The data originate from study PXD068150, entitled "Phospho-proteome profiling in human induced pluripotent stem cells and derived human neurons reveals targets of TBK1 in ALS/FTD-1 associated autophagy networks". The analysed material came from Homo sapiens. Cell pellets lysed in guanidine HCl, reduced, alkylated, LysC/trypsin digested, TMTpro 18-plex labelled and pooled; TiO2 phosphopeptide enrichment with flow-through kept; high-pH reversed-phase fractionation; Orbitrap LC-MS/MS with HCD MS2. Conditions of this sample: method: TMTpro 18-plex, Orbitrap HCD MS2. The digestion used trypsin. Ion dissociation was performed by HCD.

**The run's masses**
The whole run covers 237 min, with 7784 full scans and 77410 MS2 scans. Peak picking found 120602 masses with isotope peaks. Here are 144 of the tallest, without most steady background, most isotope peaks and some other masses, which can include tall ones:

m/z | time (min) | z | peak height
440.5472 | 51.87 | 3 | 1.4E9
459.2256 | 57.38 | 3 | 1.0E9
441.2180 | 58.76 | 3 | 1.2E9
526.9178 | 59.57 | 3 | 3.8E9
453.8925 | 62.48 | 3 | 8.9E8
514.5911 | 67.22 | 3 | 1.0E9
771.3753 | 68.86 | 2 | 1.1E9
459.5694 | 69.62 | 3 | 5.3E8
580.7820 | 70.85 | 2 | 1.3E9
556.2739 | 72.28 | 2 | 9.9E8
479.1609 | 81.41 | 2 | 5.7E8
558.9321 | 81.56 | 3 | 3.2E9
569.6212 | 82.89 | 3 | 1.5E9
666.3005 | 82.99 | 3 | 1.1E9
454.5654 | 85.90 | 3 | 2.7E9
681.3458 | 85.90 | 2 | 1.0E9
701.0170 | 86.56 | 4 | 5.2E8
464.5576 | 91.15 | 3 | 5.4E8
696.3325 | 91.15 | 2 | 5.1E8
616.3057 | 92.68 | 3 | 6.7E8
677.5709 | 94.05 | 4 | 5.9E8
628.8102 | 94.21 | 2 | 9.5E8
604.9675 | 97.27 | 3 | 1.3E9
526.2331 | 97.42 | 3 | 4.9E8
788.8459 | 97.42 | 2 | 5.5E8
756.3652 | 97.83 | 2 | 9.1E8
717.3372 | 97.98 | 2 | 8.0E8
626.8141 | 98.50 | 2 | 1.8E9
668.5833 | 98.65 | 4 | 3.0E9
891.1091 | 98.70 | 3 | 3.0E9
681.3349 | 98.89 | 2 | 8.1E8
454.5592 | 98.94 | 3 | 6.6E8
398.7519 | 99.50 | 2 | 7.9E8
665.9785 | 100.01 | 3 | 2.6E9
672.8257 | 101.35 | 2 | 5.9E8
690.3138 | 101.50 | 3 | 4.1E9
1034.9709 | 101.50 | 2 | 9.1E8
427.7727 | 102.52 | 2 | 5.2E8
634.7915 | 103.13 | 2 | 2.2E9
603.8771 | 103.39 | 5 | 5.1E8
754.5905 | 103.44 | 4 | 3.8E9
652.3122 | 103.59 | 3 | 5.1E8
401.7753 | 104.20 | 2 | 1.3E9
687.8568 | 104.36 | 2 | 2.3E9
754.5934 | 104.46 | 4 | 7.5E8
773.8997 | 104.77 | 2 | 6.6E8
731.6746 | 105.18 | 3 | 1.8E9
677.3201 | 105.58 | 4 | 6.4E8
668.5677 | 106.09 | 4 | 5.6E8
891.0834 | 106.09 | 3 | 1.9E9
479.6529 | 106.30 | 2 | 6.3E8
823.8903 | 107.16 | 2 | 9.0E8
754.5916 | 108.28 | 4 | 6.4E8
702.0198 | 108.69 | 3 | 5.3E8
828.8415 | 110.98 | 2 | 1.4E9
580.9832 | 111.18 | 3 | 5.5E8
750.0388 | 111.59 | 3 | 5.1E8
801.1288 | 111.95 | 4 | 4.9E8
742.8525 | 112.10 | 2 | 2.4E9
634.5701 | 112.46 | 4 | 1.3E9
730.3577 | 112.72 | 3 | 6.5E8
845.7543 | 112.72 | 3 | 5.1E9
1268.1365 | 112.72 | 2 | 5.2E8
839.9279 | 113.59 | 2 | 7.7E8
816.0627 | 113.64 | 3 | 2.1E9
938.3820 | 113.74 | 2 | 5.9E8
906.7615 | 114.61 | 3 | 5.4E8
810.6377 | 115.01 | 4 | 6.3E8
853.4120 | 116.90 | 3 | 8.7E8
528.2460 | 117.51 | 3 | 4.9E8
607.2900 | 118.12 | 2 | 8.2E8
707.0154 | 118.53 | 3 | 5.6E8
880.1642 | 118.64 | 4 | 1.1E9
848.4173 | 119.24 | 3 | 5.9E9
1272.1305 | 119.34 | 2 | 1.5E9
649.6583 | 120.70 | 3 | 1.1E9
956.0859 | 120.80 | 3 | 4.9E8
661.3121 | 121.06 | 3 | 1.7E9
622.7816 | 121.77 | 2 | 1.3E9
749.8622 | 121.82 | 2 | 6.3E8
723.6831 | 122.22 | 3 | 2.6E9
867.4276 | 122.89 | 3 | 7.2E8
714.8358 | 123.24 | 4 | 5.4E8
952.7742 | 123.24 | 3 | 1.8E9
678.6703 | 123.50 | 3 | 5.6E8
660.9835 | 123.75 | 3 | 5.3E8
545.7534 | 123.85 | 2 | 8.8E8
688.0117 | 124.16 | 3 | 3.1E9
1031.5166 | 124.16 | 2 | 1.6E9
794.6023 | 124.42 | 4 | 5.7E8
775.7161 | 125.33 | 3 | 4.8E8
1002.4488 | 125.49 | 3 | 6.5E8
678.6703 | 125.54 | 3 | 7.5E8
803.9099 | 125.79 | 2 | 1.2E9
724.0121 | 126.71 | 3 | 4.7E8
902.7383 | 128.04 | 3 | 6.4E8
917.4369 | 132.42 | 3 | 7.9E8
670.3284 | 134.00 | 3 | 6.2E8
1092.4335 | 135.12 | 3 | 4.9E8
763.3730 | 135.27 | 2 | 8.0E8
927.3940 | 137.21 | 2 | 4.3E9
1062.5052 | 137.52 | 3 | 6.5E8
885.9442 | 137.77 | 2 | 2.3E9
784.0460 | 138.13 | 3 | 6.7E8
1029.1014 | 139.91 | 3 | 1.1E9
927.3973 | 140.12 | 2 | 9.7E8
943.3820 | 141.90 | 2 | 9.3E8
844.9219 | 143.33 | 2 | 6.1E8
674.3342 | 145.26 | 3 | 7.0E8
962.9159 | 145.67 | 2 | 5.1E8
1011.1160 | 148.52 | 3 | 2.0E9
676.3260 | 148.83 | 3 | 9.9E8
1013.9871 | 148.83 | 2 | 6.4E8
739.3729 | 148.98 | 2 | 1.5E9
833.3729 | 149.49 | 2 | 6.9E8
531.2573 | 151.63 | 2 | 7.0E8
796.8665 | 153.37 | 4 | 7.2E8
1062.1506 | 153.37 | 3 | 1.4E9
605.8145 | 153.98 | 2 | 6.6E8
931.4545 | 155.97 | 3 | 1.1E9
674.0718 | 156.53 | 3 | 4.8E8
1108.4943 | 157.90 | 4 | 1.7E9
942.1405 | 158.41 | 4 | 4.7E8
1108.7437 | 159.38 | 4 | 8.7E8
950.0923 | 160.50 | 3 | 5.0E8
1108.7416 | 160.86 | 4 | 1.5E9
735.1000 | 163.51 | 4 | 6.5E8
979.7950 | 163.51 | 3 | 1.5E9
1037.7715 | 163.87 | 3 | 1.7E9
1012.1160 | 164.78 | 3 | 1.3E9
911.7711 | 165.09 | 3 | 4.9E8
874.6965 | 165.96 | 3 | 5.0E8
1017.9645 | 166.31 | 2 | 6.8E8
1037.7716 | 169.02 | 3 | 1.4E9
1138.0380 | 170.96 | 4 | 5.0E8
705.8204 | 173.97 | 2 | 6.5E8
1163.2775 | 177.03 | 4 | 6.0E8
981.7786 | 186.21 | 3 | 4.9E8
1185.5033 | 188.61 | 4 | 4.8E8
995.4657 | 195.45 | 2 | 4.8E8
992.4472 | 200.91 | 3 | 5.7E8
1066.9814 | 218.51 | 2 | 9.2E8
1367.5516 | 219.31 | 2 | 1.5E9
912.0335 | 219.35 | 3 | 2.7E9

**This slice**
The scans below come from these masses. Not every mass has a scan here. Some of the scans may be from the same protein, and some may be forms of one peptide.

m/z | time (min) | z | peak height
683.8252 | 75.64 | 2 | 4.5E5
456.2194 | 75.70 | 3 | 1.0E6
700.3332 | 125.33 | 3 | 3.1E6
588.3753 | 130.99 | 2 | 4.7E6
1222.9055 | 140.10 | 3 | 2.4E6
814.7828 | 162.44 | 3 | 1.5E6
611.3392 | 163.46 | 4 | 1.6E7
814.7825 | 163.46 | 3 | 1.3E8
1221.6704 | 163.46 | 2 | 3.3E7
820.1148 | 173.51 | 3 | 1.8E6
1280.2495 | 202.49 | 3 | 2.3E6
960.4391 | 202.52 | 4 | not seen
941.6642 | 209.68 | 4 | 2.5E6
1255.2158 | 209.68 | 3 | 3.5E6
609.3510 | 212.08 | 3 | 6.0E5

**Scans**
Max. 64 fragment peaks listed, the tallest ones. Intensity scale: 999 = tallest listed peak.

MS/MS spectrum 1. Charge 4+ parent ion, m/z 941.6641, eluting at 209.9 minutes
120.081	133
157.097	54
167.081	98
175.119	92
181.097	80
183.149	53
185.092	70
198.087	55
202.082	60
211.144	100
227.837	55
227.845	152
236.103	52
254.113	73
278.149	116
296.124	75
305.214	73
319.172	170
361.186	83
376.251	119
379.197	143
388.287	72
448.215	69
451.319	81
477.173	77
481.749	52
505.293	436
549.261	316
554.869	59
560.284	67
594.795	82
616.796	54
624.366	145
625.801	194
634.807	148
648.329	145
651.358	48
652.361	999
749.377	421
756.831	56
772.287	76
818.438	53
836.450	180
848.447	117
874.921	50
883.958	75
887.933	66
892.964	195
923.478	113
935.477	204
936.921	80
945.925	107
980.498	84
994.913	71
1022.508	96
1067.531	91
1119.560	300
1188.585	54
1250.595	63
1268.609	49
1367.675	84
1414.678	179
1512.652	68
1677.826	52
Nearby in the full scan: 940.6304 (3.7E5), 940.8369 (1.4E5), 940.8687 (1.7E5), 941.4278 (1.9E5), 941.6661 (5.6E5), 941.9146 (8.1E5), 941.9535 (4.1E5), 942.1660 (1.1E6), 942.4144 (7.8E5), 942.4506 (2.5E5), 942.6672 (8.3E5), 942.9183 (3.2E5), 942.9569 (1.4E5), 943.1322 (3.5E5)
Hits:
#1 (tmtpro)-AEFPSSGSNSVLNT(ph)PPTT(ph)PES(ph)PSSVTVTEGSR [0.80]
#2 (tmtpro)-AEFPSSGSNSVLNT(ph)PPT(ph)TPES(ph)PSSVTVTEGSR [0.15]
Interpreted peaks (best match): 120.08 -> imm F, 157.10 -> internal-PS-CO, 167.08 -> internal-PS-H2O, 175.12 -> y(1), 185.09 -> internal-PS, 202.08 -> internal-SN, 305.21 -> whole tag, 319.17 -> y(3), 376.25 -> b(1), 448.22 -> y(4), 477.17 -> internal-T(ph)PPT, 505.29 -> b(2), 549.26 -> y(5), 560.28 -> y(11)++, 594.80 -> y(12)-H3PO4++, 624.37 -> a(3), 648.33 -> y(6), 652.36 -> b(3), 749.38 -> y(7), 756.83 -> y(14)++, 818.44 -> b(5)-H2O, 836.45 -> b(5), 848.45 -> y(8), 923.48 -> b(6), 935.48 -> y(9), 945.93 -> y(18)-H3PO4++, 980.50 -> b(7), 994.91 -> y(18)++, 1022.51 -> y(10), 1067.53 -> b(8), 1119.56 -> y(11), 1188.59 -> y(12)-H3PO4, 1250.60 -> b(10)-H2O, 1268.61 -> b(10), 1367.68 -> b(11), 1414.68 -> y(14)-H3PO4, 1512.65 -> y(14), 1677.83 -> b(14)-H3PO4

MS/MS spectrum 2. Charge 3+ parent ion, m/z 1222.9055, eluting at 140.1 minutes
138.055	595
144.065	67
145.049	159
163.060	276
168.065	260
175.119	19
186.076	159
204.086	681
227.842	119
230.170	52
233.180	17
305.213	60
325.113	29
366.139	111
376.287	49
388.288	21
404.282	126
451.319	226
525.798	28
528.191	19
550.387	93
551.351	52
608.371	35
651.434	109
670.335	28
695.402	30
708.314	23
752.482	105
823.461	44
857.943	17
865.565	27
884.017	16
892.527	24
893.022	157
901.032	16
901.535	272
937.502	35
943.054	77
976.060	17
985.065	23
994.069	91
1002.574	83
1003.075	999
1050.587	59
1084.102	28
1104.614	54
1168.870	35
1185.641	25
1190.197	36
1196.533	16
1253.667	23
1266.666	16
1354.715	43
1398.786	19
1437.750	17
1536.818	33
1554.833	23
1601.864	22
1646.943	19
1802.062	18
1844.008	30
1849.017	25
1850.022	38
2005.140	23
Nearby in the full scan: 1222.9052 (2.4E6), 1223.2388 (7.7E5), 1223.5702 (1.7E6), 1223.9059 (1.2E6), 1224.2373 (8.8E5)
Hits:
#1 (tmtpro)-VFGSQN(HexNAc2Hex9)LTTVK(tmtpro) [0.90]
Interpreted peaks: 138.06 -> HexNAc fragment, 144.07 -> HexNAc fragment, 168.07 -> HexNAc-2H2O, 186.08 -> HexNAc-H2O, 204.09 -> HexNAc, 305.21 -> whole tag, 366.14 -> HexHexNAc, 376.29 -> a(1), 404.28 -> b(1), 451.32 -> y(1), 528.19 -> Hex2HexNAc, 550.39 -> y(2), 551.35 -> b(2), 608.37 -> b(3), 651.43 -> y(3), 695.40 -> b(4), 752.48 -> y(4), 823.46 -> b(5), 865.57 -> y(5), 901.54 -> Y0++, 937.50 -> b(6), 1003.08 -> Y1++, 1050.59 -> b(7), 1104.61 -> Y2++, 1185.64 -> Y3++, 1266.67 -> Y4++, 1398.79 -> y(10), 1802.06 -> Y0, 2005.14 -> Y1

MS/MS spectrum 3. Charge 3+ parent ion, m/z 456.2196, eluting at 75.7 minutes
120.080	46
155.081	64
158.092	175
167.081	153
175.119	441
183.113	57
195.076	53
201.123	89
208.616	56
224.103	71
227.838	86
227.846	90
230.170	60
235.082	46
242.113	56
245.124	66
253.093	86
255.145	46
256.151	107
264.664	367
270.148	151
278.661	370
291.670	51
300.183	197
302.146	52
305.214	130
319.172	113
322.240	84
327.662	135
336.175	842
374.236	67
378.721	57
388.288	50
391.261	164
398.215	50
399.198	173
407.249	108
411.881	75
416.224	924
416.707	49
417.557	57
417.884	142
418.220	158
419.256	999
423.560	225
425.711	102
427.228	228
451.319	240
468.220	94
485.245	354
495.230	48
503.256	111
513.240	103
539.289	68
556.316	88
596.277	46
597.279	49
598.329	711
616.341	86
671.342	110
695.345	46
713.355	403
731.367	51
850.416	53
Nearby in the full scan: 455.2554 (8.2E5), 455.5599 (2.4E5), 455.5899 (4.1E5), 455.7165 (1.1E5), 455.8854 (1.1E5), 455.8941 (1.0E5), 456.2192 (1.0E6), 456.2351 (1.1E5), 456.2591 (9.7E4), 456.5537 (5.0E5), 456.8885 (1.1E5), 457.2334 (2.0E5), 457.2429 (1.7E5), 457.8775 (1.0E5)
Hits:
#1 (tmtpro)-NHDLS(ph)PGSR [0.99]
Interpreted peaks: 155.08 -> internal-PG, 158.09 -> y(1)-NH3, 175.12 -> y(1), 208.62 -> y(4)++, 224.10 -> internal-PGS-H2O, 242.11 -> internal-PGS, 245.12 -> y(2)-NH3, 253.09 -> internal-HD, 270.15 -> b(2)-NH3++, 278.66 -> b(2)++, 302.15 -> y(3)-NH3, 305.21 -> whole tag, 319.17 -> y(3), 327.66 -> b(3)-NH3++, 336.18 -> b(3)++, 391.26 -> a(1), 398.22 -> y(4)-H2O, 399.20 -> y(4)-NH3, 416.22 -> y(4), 419.26 -> b(1), 423.56 -> precursor-H3PO4+++, 425.71 -> y(8)-H3PO4++, 427.23 -> b(5)-H3PO4++, 485.25 -> y(5)-H3PO4, 539.29 -> b(2)-NH3, 556.32 -> b(2), 598.33 -> y(6)-H3PO4, 671.34 -> b(3), 713.36 -> y(7)-H3PO4, 850.42 -> y(8)-H3PO4

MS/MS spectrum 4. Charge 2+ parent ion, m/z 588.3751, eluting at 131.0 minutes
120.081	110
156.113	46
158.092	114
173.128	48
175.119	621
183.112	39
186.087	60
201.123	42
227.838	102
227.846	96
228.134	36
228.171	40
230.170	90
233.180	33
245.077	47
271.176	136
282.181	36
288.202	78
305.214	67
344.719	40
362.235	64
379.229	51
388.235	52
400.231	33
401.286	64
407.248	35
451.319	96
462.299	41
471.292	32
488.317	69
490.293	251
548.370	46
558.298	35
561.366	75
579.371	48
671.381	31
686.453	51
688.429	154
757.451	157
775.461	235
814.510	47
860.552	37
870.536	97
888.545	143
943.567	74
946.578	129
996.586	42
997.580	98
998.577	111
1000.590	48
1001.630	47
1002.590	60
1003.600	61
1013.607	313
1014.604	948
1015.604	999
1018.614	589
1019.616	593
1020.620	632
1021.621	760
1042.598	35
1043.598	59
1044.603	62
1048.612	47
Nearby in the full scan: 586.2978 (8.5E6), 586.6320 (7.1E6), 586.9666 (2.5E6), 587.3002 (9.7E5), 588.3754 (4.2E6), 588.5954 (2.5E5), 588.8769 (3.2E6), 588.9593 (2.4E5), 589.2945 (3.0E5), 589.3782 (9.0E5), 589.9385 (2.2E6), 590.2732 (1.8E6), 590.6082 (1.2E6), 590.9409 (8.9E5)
Hits:
#1 (tmtpro)-GQVVSLIR [0.99]
Interpreted peaks: 158.09 -> y(1)-NH3, 175.12 -> y(1), 271.18 -> y(2)-NH3, 288.20 -> y(2), 305.21 -> whole tag, 362.24 -> b(1), 401.29 -> y(3), 462.30 -> a(2), 471.29 -> y(4)-NH3, 488.32 -> y(4), 490.29 -> b(2), 561.37 -> a(3), 579.37 -> precursor-H2O++, 686.45 -> y(6), 688.43 -> b(4), 757.45 -> b(5)-H2O, 775.46 -> b(5), 814.51 -> y(7), 860.55 -> a(6), 870.54 -> b(6)-H2O, 888.55 -> b(6), 1001.63 -> b(7)

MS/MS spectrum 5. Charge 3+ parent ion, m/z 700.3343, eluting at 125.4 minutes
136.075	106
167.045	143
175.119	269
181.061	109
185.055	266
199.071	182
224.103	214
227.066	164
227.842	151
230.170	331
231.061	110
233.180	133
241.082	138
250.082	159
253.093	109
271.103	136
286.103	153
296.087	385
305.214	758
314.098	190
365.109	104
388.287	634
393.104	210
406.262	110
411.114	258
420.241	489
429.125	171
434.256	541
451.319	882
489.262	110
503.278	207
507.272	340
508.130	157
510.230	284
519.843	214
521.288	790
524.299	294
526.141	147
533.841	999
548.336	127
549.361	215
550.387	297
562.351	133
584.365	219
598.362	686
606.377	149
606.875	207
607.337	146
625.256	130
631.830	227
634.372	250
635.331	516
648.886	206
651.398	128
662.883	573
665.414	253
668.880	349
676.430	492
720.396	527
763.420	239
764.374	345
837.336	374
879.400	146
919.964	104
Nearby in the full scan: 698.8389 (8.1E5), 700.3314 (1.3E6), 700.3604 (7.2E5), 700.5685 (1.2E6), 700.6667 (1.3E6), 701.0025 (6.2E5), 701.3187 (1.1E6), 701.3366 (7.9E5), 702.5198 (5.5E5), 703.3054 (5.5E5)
Hits:
#1 (tmtpro)-IRLDETDDPDDYGDR [0.30]
Interpreted peaks: 136.08 -> imm Y, 175.12 -> y(1), 305.21 -> whole tag, 510.23 -> y(4), 625.26 -> y(5), 631.83 -> b(8)++, 837.34 -> y(7)

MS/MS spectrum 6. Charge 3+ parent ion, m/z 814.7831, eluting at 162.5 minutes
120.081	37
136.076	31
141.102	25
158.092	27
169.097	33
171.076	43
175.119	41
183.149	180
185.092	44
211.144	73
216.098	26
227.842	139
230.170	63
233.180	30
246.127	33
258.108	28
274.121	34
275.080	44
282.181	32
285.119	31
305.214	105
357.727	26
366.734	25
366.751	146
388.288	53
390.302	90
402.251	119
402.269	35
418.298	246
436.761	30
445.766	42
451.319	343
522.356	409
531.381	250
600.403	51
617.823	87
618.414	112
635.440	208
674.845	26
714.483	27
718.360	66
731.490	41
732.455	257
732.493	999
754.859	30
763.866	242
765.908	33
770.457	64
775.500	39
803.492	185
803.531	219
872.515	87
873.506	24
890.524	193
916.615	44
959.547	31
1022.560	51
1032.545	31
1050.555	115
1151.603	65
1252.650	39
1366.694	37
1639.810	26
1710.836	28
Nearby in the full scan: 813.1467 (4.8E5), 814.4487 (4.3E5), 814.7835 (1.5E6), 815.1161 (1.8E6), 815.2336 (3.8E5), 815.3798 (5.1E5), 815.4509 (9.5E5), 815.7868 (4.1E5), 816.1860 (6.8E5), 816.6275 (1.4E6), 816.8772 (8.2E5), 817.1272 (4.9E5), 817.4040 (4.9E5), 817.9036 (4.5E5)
Hits:
#1 (tmtpro)-IISNASC(cam)TTNC(cam)LAPLAK(tmtpro) [0.99]
Interpreted peaks: 141.10 -> internal-AP-CO, 169.10 -> internal-AP, 183.15 -> internal-PL-CO, 211.14 -> internal-PL, 216.10 -> internal-TN, 246.13 -> internal-C(cam)L-CO, 274.12 -> internal-C(cam)L, 275.08 -> internal-NC(cam), 282.18 -> internal-LAP, 305.21 -> whole tag, 366.75 -> y(4)++, 390.30 -> a(1), 402.27 -> y(5)++, 418.30 -> b(1), 451.32 -> y(1), 522.36 -> y(2), 531.38 -> b(2), 600.40 -> b(3)-H2O, 618.41 -> b(3), 635.44 -> y(3), 714.48 -> y(4)-H2O, 732.46 -> b(4), 732.49 -> y(4), 775.50 -> a(5), 803.49 -> b(5), 803.53 -> y(5), 872.52 -> b(6)-H2O, 873.51 -> b(6)-NH3, 890.52 -> b(6), 916.62 -> y(6), 1022.56 -> a(7), 1032.55 -> b(7)-H2O, 1050.56 -> b(7), 1151.60 -> b(8), 1252.65 -> b(9), 1366.69 -> b(10), 1639.81 -> b(12), 1710.84 -> b(13)

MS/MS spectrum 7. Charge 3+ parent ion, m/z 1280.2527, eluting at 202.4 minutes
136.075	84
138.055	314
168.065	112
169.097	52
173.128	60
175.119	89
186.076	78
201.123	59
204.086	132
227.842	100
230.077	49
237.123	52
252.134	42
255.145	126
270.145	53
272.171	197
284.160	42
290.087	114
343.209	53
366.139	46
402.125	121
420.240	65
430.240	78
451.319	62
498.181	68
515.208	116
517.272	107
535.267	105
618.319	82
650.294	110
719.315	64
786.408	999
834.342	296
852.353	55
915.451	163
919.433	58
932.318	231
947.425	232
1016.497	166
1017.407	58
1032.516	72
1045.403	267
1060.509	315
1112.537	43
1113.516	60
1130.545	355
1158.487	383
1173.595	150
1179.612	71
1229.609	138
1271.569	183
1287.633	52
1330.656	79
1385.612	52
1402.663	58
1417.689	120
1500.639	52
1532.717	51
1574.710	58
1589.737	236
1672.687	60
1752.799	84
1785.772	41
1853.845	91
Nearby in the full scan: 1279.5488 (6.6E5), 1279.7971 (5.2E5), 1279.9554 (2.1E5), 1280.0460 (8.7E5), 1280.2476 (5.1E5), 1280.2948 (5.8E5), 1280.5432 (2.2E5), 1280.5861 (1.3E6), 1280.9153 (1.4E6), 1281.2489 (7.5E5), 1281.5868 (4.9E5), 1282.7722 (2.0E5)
Hits:
#1 (tmtpro)-DDDS(ph)DLILNDGDISLTYGDSTVNTEPATSSAPR [0.99]
Interpreted peaks: 136.08 -> imm Y, 169.10 -> internal-PA, 173.13 -> internal-IS-CO, 175.12 -> y(1), 201.12 -> internal-IS, 230.08 -> internal-ND, 252.13 -> internal-PAT-H2O, 255.15 -> y(2)-NH3, 270.15 -> internal-PAT, 272.17 -> y(2), 343.21 -> y(3), 402.13 -> internal-NDGD, 420.24 -> b(1), 430.24 -> y(4), 517.27 -> y(5), 535.27 -> b(2), 618.32 -> y(6), 650.29 -> b(3), 719.32 -> b(4)-H3PO4, 786.41 -> y(8), 834.34 -> b(5)-H3PO4, 915.45 -> y(9), 932.32 -> b(5), 947.43 -> b(6)-H3PO4, 1016.50 -> y(10), 1017.41 -> a(6), 1045.40 -> b(6), 1060.51 -> b(7)-H3PO4, 1112.54 -> y(11)-H2O, 1113.52 -> y(11)-NH3, 1130.55 -> y(11), 1158.49 -> b(7), 1173.60 -> b(8)-H3PO4, 1229.61 -> y(12), 1271.57 -> b(8), 1287.63 -> b(9)-H3PO4, 1330.66 -> y(13), 1385.61 -> b(9), 1402.66 -> b(10)-H3PO4, 1417.69 -> y(14), 1500.64 -> b(10), 1532.72 -> y(15), 1574.71 -> b(12)-H3PO4, 1589.74 -> y(16), 1672.69 -> b(12), 1752.80 -> y(17), 1785.77 -> b(13), 1853.85 -> y(18)

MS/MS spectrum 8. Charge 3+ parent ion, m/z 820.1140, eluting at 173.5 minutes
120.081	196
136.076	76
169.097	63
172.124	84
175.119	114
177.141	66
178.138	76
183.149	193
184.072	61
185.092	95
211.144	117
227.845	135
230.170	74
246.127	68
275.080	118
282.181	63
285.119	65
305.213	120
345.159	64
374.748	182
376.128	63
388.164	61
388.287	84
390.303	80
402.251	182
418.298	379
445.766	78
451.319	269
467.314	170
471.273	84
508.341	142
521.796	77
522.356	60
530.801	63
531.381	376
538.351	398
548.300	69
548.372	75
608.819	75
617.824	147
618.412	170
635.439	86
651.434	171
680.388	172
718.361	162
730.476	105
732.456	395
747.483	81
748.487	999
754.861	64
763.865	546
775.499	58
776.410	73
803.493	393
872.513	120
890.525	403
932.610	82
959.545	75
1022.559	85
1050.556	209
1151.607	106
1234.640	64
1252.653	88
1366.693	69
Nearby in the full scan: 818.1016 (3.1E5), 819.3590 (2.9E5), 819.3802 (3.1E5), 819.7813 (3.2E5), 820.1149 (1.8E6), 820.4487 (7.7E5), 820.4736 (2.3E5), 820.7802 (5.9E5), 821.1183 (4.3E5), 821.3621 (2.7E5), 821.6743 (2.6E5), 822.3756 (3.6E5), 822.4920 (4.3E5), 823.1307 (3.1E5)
Hits:
#1 (tmtpro)-IISNASC(cam)TTNC(cam)LAP(ox)LAK(tmtpro) [0.50]
Interpreted peaks: 185.09 -> internal-AP(ox), 275.08 -> internal-NC(cam), 305.21 -> whole tag, 345.16 -> internal-C(cam)LA, 374.75 -> y(4)++, 376.13 -> internal-TNC(cam), 388.16 -> internal-NC(cam)L, 390.30 -> a(1), 418.30 -> b(1), 451.32 -> y(1), 522.36 -> y(2), 531.38 -> b(2), 618.41 -> b(3), 635.44 -> y(3), 730.48 -> y(4)-H2O, 732.46 -> b(4), 748.49 -> y(4), 775.50 -> a(5), 803.49 -> b(5), 872.51 -> b(6)-H2O, 890.53 -> b(6), 932.61 -> y(6), 1022.56 -> a(7), 1050.56 -> b(7), 1151.61 -> b(8), 1234.64 -> b(9)-H2O, 1252.65 -> b(9), 1366.69 -> b(10)

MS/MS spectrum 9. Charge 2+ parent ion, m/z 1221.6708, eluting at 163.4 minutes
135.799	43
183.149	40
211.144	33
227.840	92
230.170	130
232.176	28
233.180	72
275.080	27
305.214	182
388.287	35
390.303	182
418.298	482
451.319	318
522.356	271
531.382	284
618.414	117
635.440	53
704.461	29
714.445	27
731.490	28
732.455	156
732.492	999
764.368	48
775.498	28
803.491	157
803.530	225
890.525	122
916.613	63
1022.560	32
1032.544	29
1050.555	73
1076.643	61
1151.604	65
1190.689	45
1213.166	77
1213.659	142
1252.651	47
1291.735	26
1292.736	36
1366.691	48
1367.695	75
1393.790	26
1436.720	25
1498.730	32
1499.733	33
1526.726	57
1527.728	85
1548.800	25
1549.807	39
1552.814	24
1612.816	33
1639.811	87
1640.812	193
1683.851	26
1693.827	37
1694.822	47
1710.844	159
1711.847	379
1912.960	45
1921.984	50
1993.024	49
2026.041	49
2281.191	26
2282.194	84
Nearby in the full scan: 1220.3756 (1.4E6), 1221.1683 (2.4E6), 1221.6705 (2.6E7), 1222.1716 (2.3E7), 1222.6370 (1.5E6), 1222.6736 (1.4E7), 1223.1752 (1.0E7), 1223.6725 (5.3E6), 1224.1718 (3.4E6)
Same neutral mass as scan 6, at another charge. The peaks in common include scan 6's b(12), b(13), y(1), y(2), y(3), y(4), y(5) and y(6).
Hits:
#1 (tmtpro)-IISNASC(cam)TTNC(cam)LAPLAK(tmtpro) [0.99]
Interpreted peaks: 183.15 -> internal-PL-CO, 211.14 -> internal-PL, 275.08 -> internal-NC(cam), 305.21 -> whole tag, 390.30 -> a(1), 418.30 -> b(1), 451.32 -> y(1), 522.36 -> y(2), 531.38 -> b(2), 618.41 -> b(3), 635.44 -> y(3), 704.46 -> a(4), 714.45 -> b(4)-H2O, 732.46 -> b(4), 732.49 -> y(4), 775.50 -> a(5), 803.49 -> b(5), 803.53 -> y(5), 890.53 -> b(6), 916.61 -> y(6), 1022.56 -> a(7), 1032.54 -> b(7)-H2O, 1050.56 -> b(7), 1076.64 -> y(7), 1151.60 -> b(8), 1190.69 -> y(8), 1252.65 -> b(9), 1291.74 -> y(9), 1292.74 -> y(9) M+1, 1366.69 -> b(10), 1367.70 -> b(10) M+1, 1498.73 -> a(11), 1499.73 -> a(11) M+1, 1526.73 -> b(11), 1527.73 -> b(11) M+1, 1552.81 -> y(11), 1639.81 -> b(12), 1693.83 -> b(13)-NH3, 1694.82 -> b(13)-NH3 M+1, 1710.84 -> b(13)

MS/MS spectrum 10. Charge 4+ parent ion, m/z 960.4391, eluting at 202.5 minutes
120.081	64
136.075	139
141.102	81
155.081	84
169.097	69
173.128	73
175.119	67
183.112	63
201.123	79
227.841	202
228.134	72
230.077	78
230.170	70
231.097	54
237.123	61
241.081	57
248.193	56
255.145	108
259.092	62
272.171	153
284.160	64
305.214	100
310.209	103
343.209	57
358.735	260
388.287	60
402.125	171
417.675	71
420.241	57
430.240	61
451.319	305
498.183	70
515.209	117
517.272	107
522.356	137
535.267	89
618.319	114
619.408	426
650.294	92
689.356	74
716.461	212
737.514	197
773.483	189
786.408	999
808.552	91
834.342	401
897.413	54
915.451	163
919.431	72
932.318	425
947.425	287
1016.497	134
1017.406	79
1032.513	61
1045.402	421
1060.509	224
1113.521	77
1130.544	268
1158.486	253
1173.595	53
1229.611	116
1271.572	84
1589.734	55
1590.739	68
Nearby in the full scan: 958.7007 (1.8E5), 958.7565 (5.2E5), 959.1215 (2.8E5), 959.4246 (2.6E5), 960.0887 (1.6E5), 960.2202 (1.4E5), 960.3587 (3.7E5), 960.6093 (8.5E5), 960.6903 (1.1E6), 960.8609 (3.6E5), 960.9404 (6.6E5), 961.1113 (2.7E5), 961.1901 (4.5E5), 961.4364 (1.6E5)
The same neutral mass as scan 7, at another charge and at about the same time. Shared peaks include that scan's y(5), y(6), y(8), y(9), y(10), y(11), y(12) and y(16).
Hits:
#1 (tmtpro)-DDDS(ph)DLILNDGDISLTYGDSTVNTEPATSSAPR [0.99]
Interpreted peaks: 136.08 -> imm Y, 141.10 -> internal-PA-CO, 169.10 -> internal-PA, 173.13 -> internal-IS-CO, 175.12 -> y(1), 183.11 -> internal-IS-H2O, 201.12 -> internal-IS, 228.13 -> internal-LN, 230.08 -> internal-ND, 231.10 -> internal-TE, 255.15 -> y(2)-NH3, 272.17 -> y(2), 305.21 -> whole tag, 343.21 -> y(3), 402.13 -> internal-NDGD, 420.24 -> b(1), 430.24 -> y(4), 517.27 -> y(5), 535.27 -> b(2), 618.32 -> y(6), 650.29 -> b(3), 689.36 -> y(7), 786.41 -> y(8), 834.34 -> b(5)-H3PO4, 915.45 -> y(9), 932.32 -> b(5), 947.43 -> b(6)-H3PO4, 1016.50 -> y(10), 1017.41 -> a(6), 1045.40 -> b(6), 1060.51 -> b(7)-H3PO4, 1113.52 -> y(11)-NH3, 1130.54 -> y(11), 1158.49 -> b(7), 1173.60 -> b(8)-H3PO4, 1229.61 -> y(12), 1271.57 -> b(8), 1589.73 -> y(16), 1590.74 -> y(16) M+1

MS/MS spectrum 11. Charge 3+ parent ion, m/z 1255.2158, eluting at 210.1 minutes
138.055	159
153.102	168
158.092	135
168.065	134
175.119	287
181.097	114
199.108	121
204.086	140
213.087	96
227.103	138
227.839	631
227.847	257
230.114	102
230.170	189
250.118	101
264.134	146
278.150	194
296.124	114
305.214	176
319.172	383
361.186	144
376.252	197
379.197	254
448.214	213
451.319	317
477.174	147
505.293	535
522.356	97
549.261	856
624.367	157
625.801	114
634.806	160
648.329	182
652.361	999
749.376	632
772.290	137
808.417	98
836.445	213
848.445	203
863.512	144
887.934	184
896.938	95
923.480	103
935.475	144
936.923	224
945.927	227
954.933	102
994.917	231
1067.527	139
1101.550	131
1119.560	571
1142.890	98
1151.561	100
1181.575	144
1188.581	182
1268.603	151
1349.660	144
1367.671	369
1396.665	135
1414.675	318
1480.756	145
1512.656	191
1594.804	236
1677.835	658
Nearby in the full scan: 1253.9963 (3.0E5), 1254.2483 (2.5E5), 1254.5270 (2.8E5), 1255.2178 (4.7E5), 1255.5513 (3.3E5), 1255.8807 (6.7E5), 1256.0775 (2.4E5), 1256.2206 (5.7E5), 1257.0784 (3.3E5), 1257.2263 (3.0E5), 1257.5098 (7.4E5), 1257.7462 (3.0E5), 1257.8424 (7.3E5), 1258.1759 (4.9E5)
Hits:
#1 (tmtpro)-AEFPSSGSNSVLNT(ph)PPTT(ph)PES(ph)PSSVTVTEGSR [0.85]
#2 (tmtpro)-AEFPSSGSNSVLNT(ph)PPT(ph)TPES(ph)PSSVTVTEGSR [0.10]
Interpreted peaks (best match): 158.09 -> y(1)-NH3, 175.12 -> y(1), 181.10 -> internal-PT-H2O, 199.11 -> internal-PT, 227.10 -> internal-PE, 305.21 -> whole tag, 319.17 -> y(3), 376.25 -> b(1), 448.21 -> y(4), 477.17 -> internal-T(ph)PPT, 505.29 -> b(2), 549.26 -> y(5), 624.37 -> a(3), 648.33 -> y(6), 652.36 -> b(3), 749.38 -> y(7), 836.45 -> b(5), 848.45 -> y(8), 923.48 -> b(6), 935.48 -> y(9), 945.93 -> y(18)-H3PO4++, 994.92 -> y(18)++, 1067.53 -> b(8), 1101.55 -> y(11)-H2O, 1119.56 -> y(11), 1181.58 -> b(9), 1188.58 -> y(12)-H3PO4, 1268.60 -> b(10), 1349.66 -> b(11)-H2O, 1367.67 -> b(11), 1414.68 -> y(14)-H3PO4, 1480.76 -> b(12), 1512.66 -> y(14), 1594.80 -> b(13), 1677.84 -> b(14)-H3PO4

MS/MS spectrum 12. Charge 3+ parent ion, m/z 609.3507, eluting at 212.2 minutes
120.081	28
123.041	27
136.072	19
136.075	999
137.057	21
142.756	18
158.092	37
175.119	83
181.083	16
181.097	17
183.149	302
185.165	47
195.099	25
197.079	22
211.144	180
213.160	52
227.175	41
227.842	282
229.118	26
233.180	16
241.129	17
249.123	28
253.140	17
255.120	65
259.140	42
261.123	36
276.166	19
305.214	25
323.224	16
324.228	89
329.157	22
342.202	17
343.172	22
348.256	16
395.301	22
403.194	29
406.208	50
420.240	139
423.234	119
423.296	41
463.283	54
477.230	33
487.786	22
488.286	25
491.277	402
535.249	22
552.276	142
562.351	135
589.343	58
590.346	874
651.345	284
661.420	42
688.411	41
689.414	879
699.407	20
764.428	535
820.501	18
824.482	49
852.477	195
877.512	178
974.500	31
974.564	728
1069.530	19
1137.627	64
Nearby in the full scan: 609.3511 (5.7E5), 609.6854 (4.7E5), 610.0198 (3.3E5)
Hits:
#1 (tmtpro)-DAVVYPILVEFTR [0.99]
Interpreted peaks: 120.08 -> imm F, 136.08 -> imm Y, 158.09 -> y(1)-NH3, 175.12 -> y(1), 183.15 -> internal-PI-CO, 185.17 -> internal-LV-CO, 211.14 -> internal-PI, 213.16 -> internal-LV, 227.18 -> internal-IL, 229.12 -> internal-VE, 249.12 -> internal-FT, 259.14 -> y(2)-NH3, 261.12 -> internal-YP, 276.17 -> y(2), 305.21 -> whole tag, 324.23 -> internal-PIL, 342.20 -> internal-LVE, 406.21 -> y(3)-NH3, 420.24 -> b(1), 423.23 -> y(3), 423.30 -> internal-PILV, 463.28 -> a(2), 477.23 -> internal-VEFT, 487.79 -> y(8)++, 488.29 -> y(8)++ M+1, 491.28 -> b(2), 535.25 -> y(4)-NH3, 552.28 -> y(4), 562.35 -> a(3), 590.35 -> b(3), 651.35 -> y(5), 661.42 -> a(4), 689.41 -> b(4), 699.41 -> internal-PILVEF, 764.43 -> y(6), 824.48 -> a(5), 852.48 -> b(5), 877.51 -> y(7), 974.56 -> y(8), 1137.63 -> y(9)

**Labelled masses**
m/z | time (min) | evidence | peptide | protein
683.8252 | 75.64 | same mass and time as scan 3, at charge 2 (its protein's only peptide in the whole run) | (tmtpro)-NHDLS(ph)PGSR | POLQ (rests on one peptide)
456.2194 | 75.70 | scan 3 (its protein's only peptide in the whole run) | (tmtpro)-NHDLS(ph)PGSR | POLQ (rests on one peptide)
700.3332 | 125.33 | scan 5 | (tmtpro)-IRLDETDDPDDYGDR (only a guess) | CAPN1, if the peptide is right
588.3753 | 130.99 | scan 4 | (tmtpro)-GQVVSLIR | CAPN1
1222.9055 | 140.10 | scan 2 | (tmtpro)-VFGSQN(HexNAc2Hex9)LTTVK(tmtpro) | HYOU1
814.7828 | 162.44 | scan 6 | (tmtpro)-IISNASC(cam)TTNC(cam)LAPLAK(tmtpro) | GAPDH
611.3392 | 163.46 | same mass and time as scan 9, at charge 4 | (tmtpro)-IISNASC(cam)TTNC(cam)LAPLAK(tmtpro) | GAPDH
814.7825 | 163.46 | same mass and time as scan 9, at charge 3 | (tmtpro)-IISNASC(cam)TTNC(cam)LAPLAK(tmtpro) | GAPDH
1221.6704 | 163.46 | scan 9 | (tmtpro)-IISNASC(cam)TTNC(cam)LAPLAK(tmtpro) | GAPDH
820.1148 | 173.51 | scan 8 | (tmtpro)-IISNASC(cam)TTNC(cam)LAP(ox)LAK(tmtpro) (only a guess) | GAPDH, if the peptide is right
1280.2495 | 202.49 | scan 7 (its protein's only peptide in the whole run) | (tmtpro)-DDDS(ph)DLILNDGDISLTYGDSTVNTEPATSSAPR | SLC9A6 (rests on one peptide)
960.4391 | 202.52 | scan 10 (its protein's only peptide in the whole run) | (tmtpro)-DDDS(ph)DLILNDGDISLTYGDSTVNTEPATSSAPR | SLC9A6 (rests on one peptide)
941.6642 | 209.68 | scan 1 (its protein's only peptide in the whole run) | (tmtpro)-AEFPSSGSNSVLNT(ph)PPTT(ph)PES(ph)PSSVTVTEGSR (site uncertain) | ARID4B (rests on one peptide)
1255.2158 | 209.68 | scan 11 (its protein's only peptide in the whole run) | (tmtpro)-AEFPSSGSNSVLNT(ph)PPTT(ph)PES(ph)PSSVTVTEGSR (site uncertain) | ARID4B (rests on one peptide)
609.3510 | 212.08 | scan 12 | (tmtpro)-DAVVYPILVEFTR | HYOU1

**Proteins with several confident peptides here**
- Scans 2 and 12: 2 peptides of Hypoxia up-regulated protein 1 (HYOU1, Q9Y4L1). These scans cover residues 439-451 and 510-520 of its 999 residues.